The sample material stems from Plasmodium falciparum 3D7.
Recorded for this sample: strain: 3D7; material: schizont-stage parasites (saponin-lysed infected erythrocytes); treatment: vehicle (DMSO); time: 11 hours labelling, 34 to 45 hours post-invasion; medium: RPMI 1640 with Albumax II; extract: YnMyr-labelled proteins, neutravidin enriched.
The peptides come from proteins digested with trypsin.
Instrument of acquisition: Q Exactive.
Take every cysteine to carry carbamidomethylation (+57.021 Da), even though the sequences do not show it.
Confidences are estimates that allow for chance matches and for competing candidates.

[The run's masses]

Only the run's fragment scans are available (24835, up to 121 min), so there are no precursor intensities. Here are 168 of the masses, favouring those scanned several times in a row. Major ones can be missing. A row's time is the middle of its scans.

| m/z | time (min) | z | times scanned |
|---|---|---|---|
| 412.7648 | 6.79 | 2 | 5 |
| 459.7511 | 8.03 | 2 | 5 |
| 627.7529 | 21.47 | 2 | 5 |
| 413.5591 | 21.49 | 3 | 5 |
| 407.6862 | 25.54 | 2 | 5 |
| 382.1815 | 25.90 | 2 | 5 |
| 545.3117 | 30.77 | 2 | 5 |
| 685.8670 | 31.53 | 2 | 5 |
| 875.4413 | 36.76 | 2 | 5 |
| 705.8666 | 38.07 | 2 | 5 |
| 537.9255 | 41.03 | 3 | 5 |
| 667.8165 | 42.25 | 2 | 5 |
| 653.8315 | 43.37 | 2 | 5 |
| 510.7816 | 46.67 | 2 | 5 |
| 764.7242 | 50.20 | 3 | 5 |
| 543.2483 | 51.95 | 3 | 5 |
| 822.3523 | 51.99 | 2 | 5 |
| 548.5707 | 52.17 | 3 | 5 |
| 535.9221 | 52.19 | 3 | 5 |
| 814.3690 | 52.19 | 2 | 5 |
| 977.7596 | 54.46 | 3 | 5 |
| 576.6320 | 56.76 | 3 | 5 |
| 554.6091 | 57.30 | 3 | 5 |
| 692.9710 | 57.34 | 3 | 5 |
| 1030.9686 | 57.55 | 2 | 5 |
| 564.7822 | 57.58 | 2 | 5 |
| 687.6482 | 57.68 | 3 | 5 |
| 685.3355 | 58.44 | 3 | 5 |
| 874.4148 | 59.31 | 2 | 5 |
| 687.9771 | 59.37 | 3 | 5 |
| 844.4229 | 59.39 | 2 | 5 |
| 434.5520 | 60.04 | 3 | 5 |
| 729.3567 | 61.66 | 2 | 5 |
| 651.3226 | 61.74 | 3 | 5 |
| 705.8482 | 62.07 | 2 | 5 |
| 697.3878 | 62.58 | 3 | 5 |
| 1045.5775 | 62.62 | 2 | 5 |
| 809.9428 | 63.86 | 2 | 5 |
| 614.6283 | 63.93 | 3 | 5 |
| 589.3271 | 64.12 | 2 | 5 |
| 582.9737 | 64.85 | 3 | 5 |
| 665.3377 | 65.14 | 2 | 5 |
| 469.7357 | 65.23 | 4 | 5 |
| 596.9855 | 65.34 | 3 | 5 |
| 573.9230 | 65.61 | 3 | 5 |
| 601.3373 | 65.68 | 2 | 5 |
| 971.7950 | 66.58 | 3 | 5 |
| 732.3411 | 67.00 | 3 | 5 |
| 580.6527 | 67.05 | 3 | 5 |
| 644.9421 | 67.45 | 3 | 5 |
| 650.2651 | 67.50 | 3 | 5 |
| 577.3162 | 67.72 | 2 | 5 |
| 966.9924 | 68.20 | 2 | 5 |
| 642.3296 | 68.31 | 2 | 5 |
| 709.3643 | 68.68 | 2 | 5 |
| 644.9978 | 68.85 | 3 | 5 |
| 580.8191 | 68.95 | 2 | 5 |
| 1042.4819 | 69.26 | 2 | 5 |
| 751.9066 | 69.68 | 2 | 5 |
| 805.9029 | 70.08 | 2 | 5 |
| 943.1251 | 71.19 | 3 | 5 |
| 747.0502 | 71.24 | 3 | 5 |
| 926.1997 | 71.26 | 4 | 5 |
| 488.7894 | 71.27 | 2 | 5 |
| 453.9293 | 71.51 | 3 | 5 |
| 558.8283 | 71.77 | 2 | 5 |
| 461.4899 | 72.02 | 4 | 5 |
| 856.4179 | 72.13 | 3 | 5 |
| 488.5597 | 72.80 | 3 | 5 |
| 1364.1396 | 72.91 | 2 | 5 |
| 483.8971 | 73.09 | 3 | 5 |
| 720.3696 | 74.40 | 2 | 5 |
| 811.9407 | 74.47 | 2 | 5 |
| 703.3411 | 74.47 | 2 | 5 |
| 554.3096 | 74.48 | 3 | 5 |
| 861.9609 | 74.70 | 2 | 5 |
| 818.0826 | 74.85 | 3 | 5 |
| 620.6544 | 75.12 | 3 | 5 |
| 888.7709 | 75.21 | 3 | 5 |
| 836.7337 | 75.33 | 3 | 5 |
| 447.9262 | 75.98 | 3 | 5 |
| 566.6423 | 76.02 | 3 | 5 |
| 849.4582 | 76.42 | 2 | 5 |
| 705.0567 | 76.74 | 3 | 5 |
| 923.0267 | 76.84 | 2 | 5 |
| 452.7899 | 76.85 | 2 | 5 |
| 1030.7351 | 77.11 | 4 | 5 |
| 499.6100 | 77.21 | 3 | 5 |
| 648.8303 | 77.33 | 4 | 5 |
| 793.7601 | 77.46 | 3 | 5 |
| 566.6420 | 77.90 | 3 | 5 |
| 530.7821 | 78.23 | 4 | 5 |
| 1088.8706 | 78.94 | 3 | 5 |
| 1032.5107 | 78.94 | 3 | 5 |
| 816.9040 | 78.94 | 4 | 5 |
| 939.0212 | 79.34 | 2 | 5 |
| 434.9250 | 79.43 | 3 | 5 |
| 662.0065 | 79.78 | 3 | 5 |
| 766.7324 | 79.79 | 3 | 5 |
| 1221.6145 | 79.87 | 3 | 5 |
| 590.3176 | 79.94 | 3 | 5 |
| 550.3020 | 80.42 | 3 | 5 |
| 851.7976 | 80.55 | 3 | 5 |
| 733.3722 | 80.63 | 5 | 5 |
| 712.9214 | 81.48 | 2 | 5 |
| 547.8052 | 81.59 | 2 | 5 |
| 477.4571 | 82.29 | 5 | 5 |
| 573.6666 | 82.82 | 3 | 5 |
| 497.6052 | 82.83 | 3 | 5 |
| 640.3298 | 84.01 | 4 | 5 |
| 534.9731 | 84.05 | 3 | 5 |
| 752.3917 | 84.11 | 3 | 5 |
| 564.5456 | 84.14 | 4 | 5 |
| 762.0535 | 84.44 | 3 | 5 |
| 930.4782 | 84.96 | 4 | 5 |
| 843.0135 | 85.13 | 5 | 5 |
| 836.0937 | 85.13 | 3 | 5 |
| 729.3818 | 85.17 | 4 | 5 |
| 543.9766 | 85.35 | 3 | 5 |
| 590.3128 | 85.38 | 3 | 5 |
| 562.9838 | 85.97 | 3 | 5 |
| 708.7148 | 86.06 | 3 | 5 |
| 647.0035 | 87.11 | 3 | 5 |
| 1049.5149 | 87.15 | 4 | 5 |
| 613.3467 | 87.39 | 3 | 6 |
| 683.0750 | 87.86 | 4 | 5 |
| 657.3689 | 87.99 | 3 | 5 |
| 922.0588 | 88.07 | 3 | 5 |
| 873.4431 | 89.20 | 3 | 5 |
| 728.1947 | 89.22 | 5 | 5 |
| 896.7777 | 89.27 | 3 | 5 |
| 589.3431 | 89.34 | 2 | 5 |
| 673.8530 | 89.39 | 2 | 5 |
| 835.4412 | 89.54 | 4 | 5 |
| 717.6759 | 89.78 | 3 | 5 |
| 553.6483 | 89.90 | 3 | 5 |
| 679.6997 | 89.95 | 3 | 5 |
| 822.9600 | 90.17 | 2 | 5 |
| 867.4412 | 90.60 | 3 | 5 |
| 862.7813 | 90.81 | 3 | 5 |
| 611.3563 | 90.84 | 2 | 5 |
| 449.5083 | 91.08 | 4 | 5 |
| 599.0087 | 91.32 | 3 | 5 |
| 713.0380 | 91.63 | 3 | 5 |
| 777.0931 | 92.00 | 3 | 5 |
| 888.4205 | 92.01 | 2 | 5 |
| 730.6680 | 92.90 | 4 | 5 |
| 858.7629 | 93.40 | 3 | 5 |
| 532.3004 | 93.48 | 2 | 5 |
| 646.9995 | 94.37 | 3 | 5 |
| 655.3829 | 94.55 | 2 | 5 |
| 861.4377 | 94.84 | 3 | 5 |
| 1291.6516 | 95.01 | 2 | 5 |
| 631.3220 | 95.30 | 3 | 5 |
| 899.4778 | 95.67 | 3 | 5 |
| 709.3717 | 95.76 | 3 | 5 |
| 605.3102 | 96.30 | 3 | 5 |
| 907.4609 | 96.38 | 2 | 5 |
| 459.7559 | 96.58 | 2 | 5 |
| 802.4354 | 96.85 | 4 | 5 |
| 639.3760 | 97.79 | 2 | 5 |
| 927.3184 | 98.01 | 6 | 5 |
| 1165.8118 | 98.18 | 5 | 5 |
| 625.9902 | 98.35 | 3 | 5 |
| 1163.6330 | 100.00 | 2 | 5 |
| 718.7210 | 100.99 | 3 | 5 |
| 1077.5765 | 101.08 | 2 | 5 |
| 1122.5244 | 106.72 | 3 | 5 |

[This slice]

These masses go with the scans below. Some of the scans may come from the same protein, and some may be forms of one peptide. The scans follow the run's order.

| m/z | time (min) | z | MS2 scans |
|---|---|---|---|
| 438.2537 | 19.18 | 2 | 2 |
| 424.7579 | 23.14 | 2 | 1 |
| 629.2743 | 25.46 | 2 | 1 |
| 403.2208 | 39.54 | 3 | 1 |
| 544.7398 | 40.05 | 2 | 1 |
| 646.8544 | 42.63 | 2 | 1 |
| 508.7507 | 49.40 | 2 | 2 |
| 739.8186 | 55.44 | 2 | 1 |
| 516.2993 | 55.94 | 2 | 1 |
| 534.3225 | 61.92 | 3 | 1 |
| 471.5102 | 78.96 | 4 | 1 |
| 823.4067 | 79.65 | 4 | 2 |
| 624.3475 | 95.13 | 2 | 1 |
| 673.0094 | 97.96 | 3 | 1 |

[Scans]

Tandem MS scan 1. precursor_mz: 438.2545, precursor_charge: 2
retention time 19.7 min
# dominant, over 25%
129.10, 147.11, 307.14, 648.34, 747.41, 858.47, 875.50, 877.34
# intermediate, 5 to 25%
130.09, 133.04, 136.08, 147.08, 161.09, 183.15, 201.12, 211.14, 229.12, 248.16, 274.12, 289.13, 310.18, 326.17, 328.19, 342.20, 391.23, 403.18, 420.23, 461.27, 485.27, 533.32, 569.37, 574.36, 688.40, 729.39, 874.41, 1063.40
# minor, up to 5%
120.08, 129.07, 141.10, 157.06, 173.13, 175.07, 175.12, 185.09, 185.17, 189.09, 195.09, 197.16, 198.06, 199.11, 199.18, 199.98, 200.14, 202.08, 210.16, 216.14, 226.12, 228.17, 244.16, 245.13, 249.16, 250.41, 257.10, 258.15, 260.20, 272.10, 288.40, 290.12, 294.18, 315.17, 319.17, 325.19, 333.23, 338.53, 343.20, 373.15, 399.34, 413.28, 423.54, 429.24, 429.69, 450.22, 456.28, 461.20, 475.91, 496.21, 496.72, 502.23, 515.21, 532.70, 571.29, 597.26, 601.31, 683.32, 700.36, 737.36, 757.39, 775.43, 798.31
Candidates:
1. KVDIICK: almost certain
Peaks accounted for:
y_1-H2O: 129.10
y_1-NH3: 130.09
C(cam) immonium: 133.04
y_1: 147.11
b_2-H2O: 210.16
b_2-NH3: 211.14
b_2: 228.17
y_2-H2O: 289.13
y_2-NH3: 290.12
y_2: 307.14
b_3-H2O: 325.19
b_3-NH3: 326.17
internal-VDI: 328.19
internal-DII: 342.20
b_3: 343.20
y_3: 420.23
b_4: 456.28
internal-DIIC: 502.23
y_4: 533.32
b_5: 569.37
y_5: 648.34
b_6: 729.39
y_6: 747.41
precursor: 875.50

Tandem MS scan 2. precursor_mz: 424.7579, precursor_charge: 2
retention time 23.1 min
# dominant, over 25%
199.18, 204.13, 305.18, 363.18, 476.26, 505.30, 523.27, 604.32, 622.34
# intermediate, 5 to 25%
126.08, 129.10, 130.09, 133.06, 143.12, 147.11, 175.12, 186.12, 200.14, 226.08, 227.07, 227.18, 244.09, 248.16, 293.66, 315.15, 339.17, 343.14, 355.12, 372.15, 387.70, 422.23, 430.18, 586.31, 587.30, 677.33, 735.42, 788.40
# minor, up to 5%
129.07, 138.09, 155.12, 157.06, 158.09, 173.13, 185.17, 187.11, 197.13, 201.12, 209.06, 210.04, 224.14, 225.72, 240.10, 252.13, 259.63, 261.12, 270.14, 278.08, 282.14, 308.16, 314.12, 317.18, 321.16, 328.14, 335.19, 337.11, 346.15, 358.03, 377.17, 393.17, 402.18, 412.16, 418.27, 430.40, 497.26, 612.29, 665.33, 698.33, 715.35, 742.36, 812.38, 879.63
Candidates:
1. LLVTSSTK: almost certain
Peaks accounted for:
y_1-H2O: 129.10
y_1-NH3: 130.09
y_1: 147.11
a_2: 199.18
b_2: 227.18
y_2: 248.16
y_3-H2O: 317.18
y_3: 335.19
y_4: 422.23
y_5: 523.27
y_6-H2O: 604.32
y_6: 622.34
y_7: 735.42

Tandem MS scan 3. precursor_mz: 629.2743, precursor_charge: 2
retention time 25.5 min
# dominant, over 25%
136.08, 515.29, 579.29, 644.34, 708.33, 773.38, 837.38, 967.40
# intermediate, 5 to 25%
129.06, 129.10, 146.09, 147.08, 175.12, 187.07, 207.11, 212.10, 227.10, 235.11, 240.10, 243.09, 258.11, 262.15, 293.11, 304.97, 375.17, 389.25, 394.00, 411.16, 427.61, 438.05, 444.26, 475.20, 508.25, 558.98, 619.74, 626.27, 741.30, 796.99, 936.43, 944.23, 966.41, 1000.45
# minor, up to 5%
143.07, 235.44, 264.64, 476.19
Candidates:
1. EGAYEEAM[Oxidation]VSR: almost certain
Peaks accounted for:
Y immonium: 136.08
y_1: 175.12
b_2: 187.07
internal-AY-CO: 207.11
internal-AY: 235.11
b_3-H2O: 240.10
b_3: 258.11
y_2: 262.15
internal-YE: 293.11
y_4-CH4SO: 444.26
y_4: 508.25
y_5-CH4SO: 515.29
y_5: 579.29
y_6-CH4SO: 644.34
y_6: 708.33
y_7-CH4SO: 773.38
y_7: 837.38
y_8: 1000.45

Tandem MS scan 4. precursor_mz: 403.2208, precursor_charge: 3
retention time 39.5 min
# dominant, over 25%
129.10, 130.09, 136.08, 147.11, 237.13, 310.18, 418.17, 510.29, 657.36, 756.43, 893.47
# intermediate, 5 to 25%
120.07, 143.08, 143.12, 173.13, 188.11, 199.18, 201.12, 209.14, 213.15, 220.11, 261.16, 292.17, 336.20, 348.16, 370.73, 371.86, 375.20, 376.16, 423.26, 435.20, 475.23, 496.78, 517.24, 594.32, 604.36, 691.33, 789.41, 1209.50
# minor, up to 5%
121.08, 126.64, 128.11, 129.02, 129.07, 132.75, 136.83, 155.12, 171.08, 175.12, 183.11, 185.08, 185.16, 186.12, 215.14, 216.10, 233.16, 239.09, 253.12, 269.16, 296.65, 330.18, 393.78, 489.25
Candidates:
1. NTVHVFSIYK: almost certain
Peaks accounted for:
y_1-H2O: 129.10
y_1-NH3: 130.09
Y immonium: 136.08
y_1: 147.11
internal-TV-CO: 173.13
internal-TV-H2O: 183.11
a_2: 188.11
internal-TV: 201.12
internal-VH-CO: 209.14
b_2: 216.10
internal-VH: 237.13
y_2-H2O: 292.17
y_2: 310.18
internal-VHV: 336.20
y_3: 423.26
b_4-NH3: 435.20
y_8++: 496.78
y_4: 510.29
y_5: 657.36
y_6: 756.43

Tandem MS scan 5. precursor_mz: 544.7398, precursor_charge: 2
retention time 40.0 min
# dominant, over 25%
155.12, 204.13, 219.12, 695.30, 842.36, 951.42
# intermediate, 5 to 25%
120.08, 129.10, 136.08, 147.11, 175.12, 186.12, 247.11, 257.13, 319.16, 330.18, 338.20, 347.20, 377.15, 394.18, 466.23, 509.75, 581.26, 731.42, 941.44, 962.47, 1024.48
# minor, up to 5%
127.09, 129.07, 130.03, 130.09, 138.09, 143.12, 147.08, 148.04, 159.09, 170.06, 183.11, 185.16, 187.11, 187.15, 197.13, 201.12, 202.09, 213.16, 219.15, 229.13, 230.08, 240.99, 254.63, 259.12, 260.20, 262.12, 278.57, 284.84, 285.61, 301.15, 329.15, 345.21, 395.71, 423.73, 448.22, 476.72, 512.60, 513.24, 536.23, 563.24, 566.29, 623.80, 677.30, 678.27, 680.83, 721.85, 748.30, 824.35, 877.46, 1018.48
Candidates:
1. M[Oxidation]VFNDFDGK: almost certain
Peaks accounted for:
F immonium: 120.08
y_1-H2O: 129.10
y_1-NH3: 130.09
y_1: 147.11
b_2-CH4SO: 183.11
y_2-H2O: 186.12
y_2-NH3: 187.11
y_2: 204.13
a_2: 219.12
internal-ND: 230.08
b_2: 247.11
internal-FN: 262.12
y_3-H2O: 301.15
y_3: 319.16
b_3-CH4SO: 330.18
internal-FND: 377.15
b_3: 394.18
y_4-H2O: 448.22
y_4: 466.23
precursor-NH3++: 536.23
y_5-H2O: 563.24
y_5: 581.26
y_6-H2O: 677.30
y_6-NH3: 678.27
y_6: 695.30
y_7-H2O: 824.35
y_7: 842.36
y_8: 941.44

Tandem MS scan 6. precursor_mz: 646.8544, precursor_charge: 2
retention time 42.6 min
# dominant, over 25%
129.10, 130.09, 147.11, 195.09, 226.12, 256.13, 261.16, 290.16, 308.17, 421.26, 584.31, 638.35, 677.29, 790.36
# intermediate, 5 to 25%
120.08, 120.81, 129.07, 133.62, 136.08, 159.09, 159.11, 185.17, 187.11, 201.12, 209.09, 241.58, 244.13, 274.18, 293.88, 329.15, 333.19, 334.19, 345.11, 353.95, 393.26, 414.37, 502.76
Candidates:
1. HGLIYAYTLNK: almost certain
Peaks accounted for:
y_1-H2O: 129.10
y_1-NH3: 130.09
Y immonium: 136.08
y_1: 147.11
b_2: 195.09
y_2-NH3: 244.13
y_2: 261.16
b_3-H2O: 290.16
b_3: 308.17
a_4: 393.26
b_4: 421.26
b_5: 584.31
y_5: 638.35

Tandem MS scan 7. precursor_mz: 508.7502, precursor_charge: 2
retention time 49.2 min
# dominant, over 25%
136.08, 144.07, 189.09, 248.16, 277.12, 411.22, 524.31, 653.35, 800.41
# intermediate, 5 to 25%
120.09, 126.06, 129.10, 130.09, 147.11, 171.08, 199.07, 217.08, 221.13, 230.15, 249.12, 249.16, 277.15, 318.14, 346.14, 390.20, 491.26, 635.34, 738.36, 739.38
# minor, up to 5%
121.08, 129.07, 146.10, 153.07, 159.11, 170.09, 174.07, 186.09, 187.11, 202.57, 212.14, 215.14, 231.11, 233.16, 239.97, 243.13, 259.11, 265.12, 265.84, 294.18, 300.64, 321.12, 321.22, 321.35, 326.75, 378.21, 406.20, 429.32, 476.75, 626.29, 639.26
Candidates:
1. DTFELYTK: almost certain
Peaks accounted for:
y_1-H2O: 129.10
y_1-NH3: 130.09
Y immonium: 136.08
y_1: 147.11
a_2: 189.09
b_2-H2O: 199.07
internal-EL-CO: 215.14
b_2: 217.08
internal-TF-CO: 221.13
y_2-H2O: 230.15
internal-TF-H2O: 231.11
internal-EL: 243.13
y_2: 248.16
internal-TF: 249.12
internal-LY-CO: 249.16
internal-FE-H2O: 259.11
internal-YT: 265.12
internal-FE: 277.12
internal-LY: 277.15
b_3-H2O: 346.14
internal-LYT: 378.21
internal-FEL: 390.20
internal-ELY: 406.20
y_3: 411.22
y_4: 524.31
y_5-H2O: 635.34
y_5: 653.35
y_6: 800.41

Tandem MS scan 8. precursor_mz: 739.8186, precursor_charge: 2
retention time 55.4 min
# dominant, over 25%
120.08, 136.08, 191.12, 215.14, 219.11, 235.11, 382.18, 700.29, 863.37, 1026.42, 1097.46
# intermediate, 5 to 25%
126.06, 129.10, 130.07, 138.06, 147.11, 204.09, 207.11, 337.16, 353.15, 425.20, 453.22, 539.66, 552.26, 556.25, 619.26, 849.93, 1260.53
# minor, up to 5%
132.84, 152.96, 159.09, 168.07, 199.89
Candidates:
1. FAYAYYGSMYDK: almost certain
Peaks accounted for:
F immonium: 120.08
y_1-H2O: 129.10
Y immonium: 136.08
y_1: 147.11
a_2: 191.12
internal-AY-CO: 207.11
b_2: 219.11
internal-AY: 235.11
b_3: 382.18
y_3: 425.20
b_4: 453.22
y_4: 556.25
y_6: 700.29
y_7: 863.37
y_8: 1026.42
y_9: 1097.46
y_10: 1260.53

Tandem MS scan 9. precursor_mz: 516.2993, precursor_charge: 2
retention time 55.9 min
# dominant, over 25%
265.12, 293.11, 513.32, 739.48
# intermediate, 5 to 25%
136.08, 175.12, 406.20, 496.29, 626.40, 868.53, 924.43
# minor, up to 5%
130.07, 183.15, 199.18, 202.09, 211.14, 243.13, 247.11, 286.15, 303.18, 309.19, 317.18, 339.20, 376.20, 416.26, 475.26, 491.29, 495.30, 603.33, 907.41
Candidates:
1. YELIPLQR: almost certain
Peaks accounted for:
Y immonium: 136.08
y_1: 175.12
internal-IP-CO: 183.15
internal-IP: 211.14
internal-EL: 243.13
a_2: 265.12
y_2-NH3: 286.15
b_2: 293.11
y_2: 303.18
internal-PLQ: 339.20
b_3: 406.20
y_3: 416.26
y_4-H2O: 495.30
y_4-NH3: 496.29
y_4: 513.32
y_5: 626.40
y_6: 739.48
y_7: 868.53

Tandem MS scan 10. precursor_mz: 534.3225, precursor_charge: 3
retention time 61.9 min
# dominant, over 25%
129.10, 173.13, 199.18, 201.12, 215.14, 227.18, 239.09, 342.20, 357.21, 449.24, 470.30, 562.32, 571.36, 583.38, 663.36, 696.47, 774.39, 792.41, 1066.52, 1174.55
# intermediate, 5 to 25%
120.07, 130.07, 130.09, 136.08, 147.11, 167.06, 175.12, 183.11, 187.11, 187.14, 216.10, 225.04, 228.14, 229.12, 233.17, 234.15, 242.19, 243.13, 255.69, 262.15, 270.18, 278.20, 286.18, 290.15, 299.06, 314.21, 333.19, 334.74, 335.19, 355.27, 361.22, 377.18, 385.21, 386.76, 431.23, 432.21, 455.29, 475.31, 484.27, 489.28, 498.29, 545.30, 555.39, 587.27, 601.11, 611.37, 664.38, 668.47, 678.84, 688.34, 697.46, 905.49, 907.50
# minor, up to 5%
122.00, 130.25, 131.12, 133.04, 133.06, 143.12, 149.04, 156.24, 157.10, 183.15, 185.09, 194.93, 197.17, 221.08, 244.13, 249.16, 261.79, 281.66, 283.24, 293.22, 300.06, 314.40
Candidates:
1. LKDIILLETLNTSK: almost certain
Peaks accounted for:
y_1-H2O: 129.10
y_1-NH3: 130.09
y_1: 147.11
internal-TL-CO: 187.14
internal-II-CO: 199.18
internal-DI-CO: 201.12
internal-TL: 215.14
internal-NT: 216.10
internal-II: 227.18
internal-LN: 228.14
internal-DI: 229.12
y_2: 234.15
b_2: 242.19
internal-LE: 243.13
internal-KD: 244.13
y_5++: 281.66
y_3: 335.19
internal-DII: 342.20
b_3: 357.21
y_4-H2O: 431.23
y_4-NH3: 432.21
y_4: 449.24
internal-DIIL: 455.29
b_4: 470.30
a_5: 555.39
y_5: 562.32
b_5: 583.38
y_6: 663.36
a_6: 668.47
b_6: 696.47
y_7-H2O: 774.39
y_7: 792.41
y_8: 905.49

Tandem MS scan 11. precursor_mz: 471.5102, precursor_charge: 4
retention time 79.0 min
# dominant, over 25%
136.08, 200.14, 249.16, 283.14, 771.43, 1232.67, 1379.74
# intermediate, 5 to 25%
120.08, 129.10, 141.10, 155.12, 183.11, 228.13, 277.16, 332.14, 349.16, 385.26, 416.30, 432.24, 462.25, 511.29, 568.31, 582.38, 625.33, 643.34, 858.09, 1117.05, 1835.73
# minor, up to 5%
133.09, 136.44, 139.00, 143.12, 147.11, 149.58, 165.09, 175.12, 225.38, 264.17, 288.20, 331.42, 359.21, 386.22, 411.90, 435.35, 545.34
Candidates:
1. NILYFPNHLPEELRK: almost certain
Peaks accounted for:
y_1-H2O: 129.10
Y immonium: 136.08
y_1: 147.11
a_2: 200.14
b_2: 228.13
internal-LY-CO: 249.16
y_4-H2O++: 264.17
internal-LY: 277.16
internal-PNH: 349.16
y_6++: 386.22
y_3: 416.30
internal-PNHL: 462.25
y_8++: 511.29
y_4: 545.34
y_9++: 568.31
internal-PEELR: 625.33
y_6: 771.43
y_10: 1232.67
y_11: 1379.74

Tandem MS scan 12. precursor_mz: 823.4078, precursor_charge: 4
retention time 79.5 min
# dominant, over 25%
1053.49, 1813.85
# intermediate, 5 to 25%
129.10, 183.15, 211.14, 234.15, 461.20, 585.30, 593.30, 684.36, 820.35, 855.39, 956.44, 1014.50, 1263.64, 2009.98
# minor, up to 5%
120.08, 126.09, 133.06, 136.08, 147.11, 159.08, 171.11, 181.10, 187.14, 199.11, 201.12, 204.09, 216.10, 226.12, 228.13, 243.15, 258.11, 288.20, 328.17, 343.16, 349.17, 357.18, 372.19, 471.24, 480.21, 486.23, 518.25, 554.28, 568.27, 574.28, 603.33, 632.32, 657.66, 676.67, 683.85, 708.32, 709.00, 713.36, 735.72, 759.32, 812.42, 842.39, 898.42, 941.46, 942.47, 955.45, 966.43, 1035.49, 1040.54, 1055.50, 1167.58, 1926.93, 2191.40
Candidates:
1. NKENVVQEVQEDKGTDITPLPTFDIMDSK: almost certain
Peaks accounted for:
F immonium: 120.08
y_1-H2O: 129.10
y_1: 147.11
internal-GT: 159.08
internal-TP-CO: 171.11
internal-TP-H2O: 181.10
internal-PL-CO: 183.15
internal-TP: 199.11
internal-PL: 211.14
b_2-NH3: 226.12
internal-VQ: 228.13
y_2: 234.15
b_2: 243.15
internal-QE: 258.11
internal-ENV: 343.16
y_3: 349.17
internal-VQE: 357.18
b_3: 372.19
internal-PTFD: 461.20
b_8++: 471.24
y_4: 480.21
b_4: 486.23
y_9-H2O++: 518.25
b_5-NH3: 568.27
internal-PTFDI: 574.28
b_5: 585.30
y_5: 593.30
y_11++: 632.32
b_18+++: 676.67
b_6: 684.36
y_6: 708.32
b_7: 812.42
y_7: 855.39
b_16-H2O++: 898.42
b_8: 941.46
y_8: 956.44
b_18++: 1014.50
y_9-H2O: 1035.49
b_9: 1040.54
y_9: 1053.49
y_11: 1263.64
b_16: 1813.85
b_17: 1926.93
b_18-H2O: 2009.98

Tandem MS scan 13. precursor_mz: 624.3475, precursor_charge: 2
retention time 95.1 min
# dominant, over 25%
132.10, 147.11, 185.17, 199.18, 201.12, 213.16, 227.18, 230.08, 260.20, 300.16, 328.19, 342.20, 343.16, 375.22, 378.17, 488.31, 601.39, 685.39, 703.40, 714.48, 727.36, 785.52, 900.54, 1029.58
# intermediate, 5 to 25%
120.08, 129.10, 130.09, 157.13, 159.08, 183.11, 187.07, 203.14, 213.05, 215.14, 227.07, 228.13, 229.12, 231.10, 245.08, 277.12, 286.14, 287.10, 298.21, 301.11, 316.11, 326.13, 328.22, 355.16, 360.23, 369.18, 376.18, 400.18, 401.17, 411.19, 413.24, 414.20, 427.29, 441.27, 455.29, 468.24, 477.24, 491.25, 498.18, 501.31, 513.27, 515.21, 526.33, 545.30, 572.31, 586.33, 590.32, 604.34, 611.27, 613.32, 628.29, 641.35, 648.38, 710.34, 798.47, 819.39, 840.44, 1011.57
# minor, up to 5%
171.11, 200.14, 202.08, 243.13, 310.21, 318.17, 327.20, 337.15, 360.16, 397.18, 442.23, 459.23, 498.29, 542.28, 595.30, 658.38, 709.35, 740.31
Candidates:
1. LLTEFVLNDAL: almost certain
Peaks accounted for:
y_1: 132.10
a_2: 199.18
y_2: 203.14
b_2: 227.18
y_3-H2O: 300.16
b_3-H2O: 310.21
y_3: 318.17
b_3: 328.22
y_4-H2O: 414.20
y_5: 545.30
b_5-H2O: 586.33
b_5: 604.34
b_6-H2O: 685.39
b_6: 703.40
b_7-H2O: 798.47
Another precursor seems to contribute: IVDLGDNLEDALILDIK, 3+, precursor 623.68. Ions: y_1 147.11, b_2 213.16, y_2 260.20, b_3 328.19, y_3 375.22, b_4 441.27, y_4 488.31, b_5 498.29, y_5 601.39, b_6 613.32, y_6 714.48, b_7 727.36, y_7 785.52, b_8 840.44, y_8 900.54, y_9 1029.58

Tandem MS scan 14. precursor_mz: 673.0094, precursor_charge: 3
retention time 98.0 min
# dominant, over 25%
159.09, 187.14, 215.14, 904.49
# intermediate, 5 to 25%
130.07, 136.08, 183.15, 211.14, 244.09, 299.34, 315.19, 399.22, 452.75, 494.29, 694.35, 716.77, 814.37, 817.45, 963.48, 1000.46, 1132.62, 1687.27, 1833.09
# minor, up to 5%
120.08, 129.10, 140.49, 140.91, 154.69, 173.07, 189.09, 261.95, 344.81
Candidates:
1. TSNEPVWWLPIINEYR: highly likely
Peaks accounted for:
Y immonium: 136.08
W immonium: 159.09
internal-LP-CO: 183.15
b_2: 189.09
internal-LP: 211.14
internal-NE: 244.09
y_7++: 452.75
y_5: 694.35
b_7: 814.37
y_7: 904.49
b_8: 1000.46

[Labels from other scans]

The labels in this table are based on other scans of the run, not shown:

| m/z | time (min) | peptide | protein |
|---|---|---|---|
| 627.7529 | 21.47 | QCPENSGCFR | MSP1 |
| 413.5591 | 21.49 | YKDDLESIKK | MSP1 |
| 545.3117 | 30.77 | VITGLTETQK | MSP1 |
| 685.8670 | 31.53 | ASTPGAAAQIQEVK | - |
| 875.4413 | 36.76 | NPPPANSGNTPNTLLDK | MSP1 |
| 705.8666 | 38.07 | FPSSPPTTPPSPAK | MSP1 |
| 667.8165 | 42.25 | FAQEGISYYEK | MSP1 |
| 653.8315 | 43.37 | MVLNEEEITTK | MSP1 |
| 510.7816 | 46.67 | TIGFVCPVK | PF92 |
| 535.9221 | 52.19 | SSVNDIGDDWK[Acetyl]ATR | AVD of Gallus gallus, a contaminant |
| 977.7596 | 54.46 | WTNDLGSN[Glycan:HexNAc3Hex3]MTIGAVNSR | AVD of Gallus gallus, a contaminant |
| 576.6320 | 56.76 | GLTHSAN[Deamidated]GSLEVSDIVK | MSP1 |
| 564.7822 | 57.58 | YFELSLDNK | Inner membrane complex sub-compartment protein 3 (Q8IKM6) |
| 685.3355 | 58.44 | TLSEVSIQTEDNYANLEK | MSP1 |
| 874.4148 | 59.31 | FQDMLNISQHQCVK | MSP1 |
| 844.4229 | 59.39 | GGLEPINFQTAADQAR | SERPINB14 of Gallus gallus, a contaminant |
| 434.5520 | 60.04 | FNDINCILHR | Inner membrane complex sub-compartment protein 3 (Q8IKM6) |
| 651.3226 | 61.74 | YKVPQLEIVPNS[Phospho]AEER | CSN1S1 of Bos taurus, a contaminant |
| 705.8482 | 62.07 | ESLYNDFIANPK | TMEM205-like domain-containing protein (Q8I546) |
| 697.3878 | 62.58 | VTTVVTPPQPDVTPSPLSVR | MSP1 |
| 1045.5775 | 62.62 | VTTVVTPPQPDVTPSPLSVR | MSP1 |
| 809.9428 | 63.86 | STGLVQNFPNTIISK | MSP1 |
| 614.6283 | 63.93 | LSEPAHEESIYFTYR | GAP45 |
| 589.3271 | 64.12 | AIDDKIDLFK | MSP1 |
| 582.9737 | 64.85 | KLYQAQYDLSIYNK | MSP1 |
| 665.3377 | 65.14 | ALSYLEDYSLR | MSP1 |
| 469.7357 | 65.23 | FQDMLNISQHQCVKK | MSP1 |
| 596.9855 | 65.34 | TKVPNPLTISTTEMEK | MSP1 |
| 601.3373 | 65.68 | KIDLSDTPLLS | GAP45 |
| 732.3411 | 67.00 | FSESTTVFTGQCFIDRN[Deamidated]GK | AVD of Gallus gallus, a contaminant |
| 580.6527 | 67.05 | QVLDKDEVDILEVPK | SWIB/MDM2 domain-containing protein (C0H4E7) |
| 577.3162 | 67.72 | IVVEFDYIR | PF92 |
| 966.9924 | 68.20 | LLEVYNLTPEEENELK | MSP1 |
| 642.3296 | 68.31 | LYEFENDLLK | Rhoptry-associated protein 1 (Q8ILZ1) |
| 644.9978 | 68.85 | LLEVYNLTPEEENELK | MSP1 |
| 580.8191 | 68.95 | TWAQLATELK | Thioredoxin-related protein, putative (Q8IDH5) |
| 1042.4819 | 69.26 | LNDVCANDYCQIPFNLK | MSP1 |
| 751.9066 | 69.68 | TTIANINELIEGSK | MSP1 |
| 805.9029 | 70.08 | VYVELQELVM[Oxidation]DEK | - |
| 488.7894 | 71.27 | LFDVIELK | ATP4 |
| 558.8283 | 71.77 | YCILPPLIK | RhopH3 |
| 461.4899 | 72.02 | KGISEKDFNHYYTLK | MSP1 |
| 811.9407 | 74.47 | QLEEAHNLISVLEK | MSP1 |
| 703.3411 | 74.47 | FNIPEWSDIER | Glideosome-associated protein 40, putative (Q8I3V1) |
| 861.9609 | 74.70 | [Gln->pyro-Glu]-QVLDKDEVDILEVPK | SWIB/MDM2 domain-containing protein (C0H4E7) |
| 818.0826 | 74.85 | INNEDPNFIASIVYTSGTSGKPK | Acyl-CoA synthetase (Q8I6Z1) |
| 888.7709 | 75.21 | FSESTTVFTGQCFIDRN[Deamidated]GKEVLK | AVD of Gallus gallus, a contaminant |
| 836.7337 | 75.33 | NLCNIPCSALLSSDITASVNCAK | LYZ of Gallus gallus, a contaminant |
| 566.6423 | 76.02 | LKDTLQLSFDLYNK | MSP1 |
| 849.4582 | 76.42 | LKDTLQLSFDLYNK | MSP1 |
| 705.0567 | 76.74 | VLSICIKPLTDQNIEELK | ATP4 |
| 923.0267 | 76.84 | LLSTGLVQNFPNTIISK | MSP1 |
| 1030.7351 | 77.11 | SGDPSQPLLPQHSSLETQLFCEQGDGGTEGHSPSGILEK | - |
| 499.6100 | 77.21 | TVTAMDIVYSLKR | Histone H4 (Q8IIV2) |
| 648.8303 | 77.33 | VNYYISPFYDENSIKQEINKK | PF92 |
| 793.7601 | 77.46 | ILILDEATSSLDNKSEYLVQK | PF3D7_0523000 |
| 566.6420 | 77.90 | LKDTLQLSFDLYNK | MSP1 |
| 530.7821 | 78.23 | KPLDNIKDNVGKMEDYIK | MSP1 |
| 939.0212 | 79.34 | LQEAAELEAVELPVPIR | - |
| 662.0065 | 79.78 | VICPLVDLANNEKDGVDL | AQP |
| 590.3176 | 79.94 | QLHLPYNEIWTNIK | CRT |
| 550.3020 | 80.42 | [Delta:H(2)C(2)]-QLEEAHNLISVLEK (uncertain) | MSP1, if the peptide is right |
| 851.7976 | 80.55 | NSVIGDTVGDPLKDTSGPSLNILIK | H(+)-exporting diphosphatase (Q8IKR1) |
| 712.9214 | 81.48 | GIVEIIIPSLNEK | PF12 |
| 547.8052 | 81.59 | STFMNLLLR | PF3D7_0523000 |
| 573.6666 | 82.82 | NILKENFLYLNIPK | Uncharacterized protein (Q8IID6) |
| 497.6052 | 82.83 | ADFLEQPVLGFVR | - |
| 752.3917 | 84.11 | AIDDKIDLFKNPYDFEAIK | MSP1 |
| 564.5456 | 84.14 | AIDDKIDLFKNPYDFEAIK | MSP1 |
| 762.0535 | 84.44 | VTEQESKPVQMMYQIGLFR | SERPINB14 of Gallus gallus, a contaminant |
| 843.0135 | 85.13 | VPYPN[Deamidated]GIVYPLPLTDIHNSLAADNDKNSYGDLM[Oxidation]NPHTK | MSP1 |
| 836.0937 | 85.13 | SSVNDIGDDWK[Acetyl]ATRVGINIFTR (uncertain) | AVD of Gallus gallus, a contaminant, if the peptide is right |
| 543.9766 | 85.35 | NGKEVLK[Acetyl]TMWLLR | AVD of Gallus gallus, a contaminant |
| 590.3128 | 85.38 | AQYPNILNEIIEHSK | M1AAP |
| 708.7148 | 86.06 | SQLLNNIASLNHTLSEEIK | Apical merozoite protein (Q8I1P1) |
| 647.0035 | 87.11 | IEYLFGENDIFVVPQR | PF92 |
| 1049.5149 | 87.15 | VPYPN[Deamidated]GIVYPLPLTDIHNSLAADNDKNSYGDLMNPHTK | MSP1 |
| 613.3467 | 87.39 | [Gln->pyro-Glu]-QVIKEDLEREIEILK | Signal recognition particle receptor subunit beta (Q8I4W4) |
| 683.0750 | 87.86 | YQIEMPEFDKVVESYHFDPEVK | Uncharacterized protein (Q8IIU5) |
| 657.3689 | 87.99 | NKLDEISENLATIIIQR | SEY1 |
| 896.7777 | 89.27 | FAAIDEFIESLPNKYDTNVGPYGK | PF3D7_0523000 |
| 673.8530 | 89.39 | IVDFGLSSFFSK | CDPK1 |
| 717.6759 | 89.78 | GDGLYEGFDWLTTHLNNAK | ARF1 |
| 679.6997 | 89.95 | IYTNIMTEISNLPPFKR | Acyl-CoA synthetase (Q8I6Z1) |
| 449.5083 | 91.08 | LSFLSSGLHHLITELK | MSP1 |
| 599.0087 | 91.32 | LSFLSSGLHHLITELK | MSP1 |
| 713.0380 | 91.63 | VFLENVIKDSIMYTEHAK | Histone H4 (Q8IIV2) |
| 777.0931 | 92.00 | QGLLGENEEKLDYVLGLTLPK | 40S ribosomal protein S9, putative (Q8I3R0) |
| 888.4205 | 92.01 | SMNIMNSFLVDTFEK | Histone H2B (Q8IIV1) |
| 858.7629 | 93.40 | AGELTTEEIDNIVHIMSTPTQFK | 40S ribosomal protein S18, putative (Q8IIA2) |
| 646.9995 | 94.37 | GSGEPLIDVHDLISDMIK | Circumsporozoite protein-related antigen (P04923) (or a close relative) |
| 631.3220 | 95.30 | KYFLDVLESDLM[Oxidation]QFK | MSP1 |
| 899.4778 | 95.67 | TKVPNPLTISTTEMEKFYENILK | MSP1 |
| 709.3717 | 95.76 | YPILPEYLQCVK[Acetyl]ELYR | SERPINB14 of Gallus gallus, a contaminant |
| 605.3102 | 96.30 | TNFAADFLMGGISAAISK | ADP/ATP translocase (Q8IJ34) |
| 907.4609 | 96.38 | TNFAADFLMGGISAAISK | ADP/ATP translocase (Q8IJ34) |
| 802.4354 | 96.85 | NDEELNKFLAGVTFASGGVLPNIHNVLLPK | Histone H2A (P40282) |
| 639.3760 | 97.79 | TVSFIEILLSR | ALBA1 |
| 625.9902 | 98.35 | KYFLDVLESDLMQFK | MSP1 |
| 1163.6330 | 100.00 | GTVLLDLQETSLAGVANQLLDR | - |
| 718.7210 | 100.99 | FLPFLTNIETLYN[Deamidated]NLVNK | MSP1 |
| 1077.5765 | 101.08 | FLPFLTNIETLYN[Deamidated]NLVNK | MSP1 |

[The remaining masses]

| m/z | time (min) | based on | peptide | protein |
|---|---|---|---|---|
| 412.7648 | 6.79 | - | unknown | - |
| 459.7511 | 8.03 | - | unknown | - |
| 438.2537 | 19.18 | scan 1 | KVDIICK | Autophagy-related protein 18 (Q8IJR6) |
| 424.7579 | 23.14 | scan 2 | LLVTSSTK | Autophagy-related protein 18 (Q8IJR6) |
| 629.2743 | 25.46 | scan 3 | EGAYEEAM[Oxidation]VSR | Cytoadherence linked asexual protein 9 (Q8I2G2) |
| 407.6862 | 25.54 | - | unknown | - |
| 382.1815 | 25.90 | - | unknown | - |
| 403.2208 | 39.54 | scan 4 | NTVHVFSIYK | Autophagy-related protein 18 (Q8IJR6) |
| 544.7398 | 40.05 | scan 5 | M[Oxidation]VFNDFDGK | Cytoadherence linked asexual protein 9 (Q8I2G2) |
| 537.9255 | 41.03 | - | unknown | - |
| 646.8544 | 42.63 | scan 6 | HGLIYAYTLNK | Cytoadherence linked asexual protein 9 (Q8I2G2) |
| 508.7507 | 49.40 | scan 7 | DTFELYTK | Cytoadherence linked asexual protein 9 (Q8I2G2) |
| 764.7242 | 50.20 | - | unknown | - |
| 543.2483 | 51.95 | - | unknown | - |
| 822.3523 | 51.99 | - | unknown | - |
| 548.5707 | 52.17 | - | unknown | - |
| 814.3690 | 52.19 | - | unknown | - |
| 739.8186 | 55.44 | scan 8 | FAYAYYGSMYDK | Cytoadherence linked asexual protein 9 (Q8I2G2) |
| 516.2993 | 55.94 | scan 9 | YELIPLQR | Cytoadherence linked asexual protein 9 (Q8I2G2) |
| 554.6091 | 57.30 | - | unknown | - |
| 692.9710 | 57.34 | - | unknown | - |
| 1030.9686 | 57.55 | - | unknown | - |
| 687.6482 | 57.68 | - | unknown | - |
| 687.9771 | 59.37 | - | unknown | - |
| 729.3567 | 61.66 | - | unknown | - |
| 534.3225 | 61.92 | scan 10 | LKDIILLETLNTSK | Autophagy-related protein 18 (Q8IJR6) |
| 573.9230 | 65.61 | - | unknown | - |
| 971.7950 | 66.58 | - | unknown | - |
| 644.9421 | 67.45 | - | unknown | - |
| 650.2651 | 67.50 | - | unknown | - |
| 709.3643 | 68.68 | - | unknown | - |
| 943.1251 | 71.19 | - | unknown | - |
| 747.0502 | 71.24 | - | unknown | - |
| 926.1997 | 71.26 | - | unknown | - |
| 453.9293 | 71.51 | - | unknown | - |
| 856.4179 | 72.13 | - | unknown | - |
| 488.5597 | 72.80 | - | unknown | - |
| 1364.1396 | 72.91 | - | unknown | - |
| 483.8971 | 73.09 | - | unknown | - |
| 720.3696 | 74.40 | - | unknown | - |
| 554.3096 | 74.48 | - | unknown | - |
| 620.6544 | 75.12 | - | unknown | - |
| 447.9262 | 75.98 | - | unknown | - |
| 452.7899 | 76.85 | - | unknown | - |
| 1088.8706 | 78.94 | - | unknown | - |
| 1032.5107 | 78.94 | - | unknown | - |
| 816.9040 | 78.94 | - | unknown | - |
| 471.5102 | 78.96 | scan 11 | NILYFPNHLPEELRK | Cytoadherence linked asexual protein 9 (Q8I2G2) |
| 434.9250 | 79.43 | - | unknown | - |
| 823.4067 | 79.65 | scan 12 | NKENVVQEVQEDKGTDITPLPTFDIMDSK | Cytoadherence linked asexual protein 9 (Q8I2G2) |
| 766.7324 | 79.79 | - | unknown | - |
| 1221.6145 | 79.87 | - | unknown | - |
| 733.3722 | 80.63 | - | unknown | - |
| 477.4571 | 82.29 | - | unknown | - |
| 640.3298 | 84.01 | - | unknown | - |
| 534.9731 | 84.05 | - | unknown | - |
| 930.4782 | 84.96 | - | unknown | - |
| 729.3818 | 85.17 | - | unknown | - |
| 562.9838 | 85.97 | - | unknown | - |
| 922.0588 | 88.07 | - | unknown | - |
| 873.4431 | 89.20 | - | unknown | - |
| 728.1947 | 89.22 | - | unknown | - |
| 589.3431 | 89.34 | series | probably a PEG-type polymer or detergent, in a series with steps of C2H4O | - |
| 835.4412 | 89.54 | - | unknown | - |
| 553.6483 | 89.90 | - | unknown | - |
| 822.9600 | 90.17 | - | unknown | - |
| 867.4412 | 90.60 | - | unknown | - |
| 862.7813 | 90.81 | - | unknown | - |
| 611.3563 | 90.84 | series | probably a PEG-type polymer or detergent, in a series with steps of C2H4O | - |
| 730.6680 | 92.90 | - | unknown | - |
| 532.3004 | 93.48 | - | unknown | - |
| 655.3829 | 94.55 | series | probably a PEG-type polymer or detergent, in a series with steps of C2H4O | - |
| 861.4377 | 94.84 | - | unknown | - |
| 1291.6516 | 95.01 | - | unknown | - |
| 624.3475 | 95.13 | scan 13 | LLTEFVLNDAL | LAP |
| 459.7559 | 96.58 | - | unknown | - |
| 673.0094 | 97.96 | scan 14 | TSNEPVWWLPIINEYR | LAP |
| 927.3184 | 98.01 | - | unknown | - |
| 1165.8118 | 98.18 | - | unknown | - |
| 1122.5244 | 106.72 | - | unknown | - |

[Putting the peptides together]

- Scans 1, 2, 4 and 10: 4 peptides of Autophagy-related protein 18 (PF3D7_1012900, Q8IJR6). These scans cover residues 126-139, 212-219, 265-274 and 281-287 of its 380 residues.
- Scans 3, 5, 6, 7, 8, 9, 11 and 12: 8 peptides of Cytoadherence linked asexual protein 9 (PF3D7_0935800, Q8I2G2). These scans cover residues 798-805, 853-863, 993-1004, 1099-1107, 1128-1142, 1244-1254, 1257-1285 and 1327-1334 of its 1340 residues.
- Scans 13 and 14: 2 peptides of Leucine aminopeptidase (LAP, Q8IL11). These scans cover residues 519-534 and 595-605 of its 605 residues.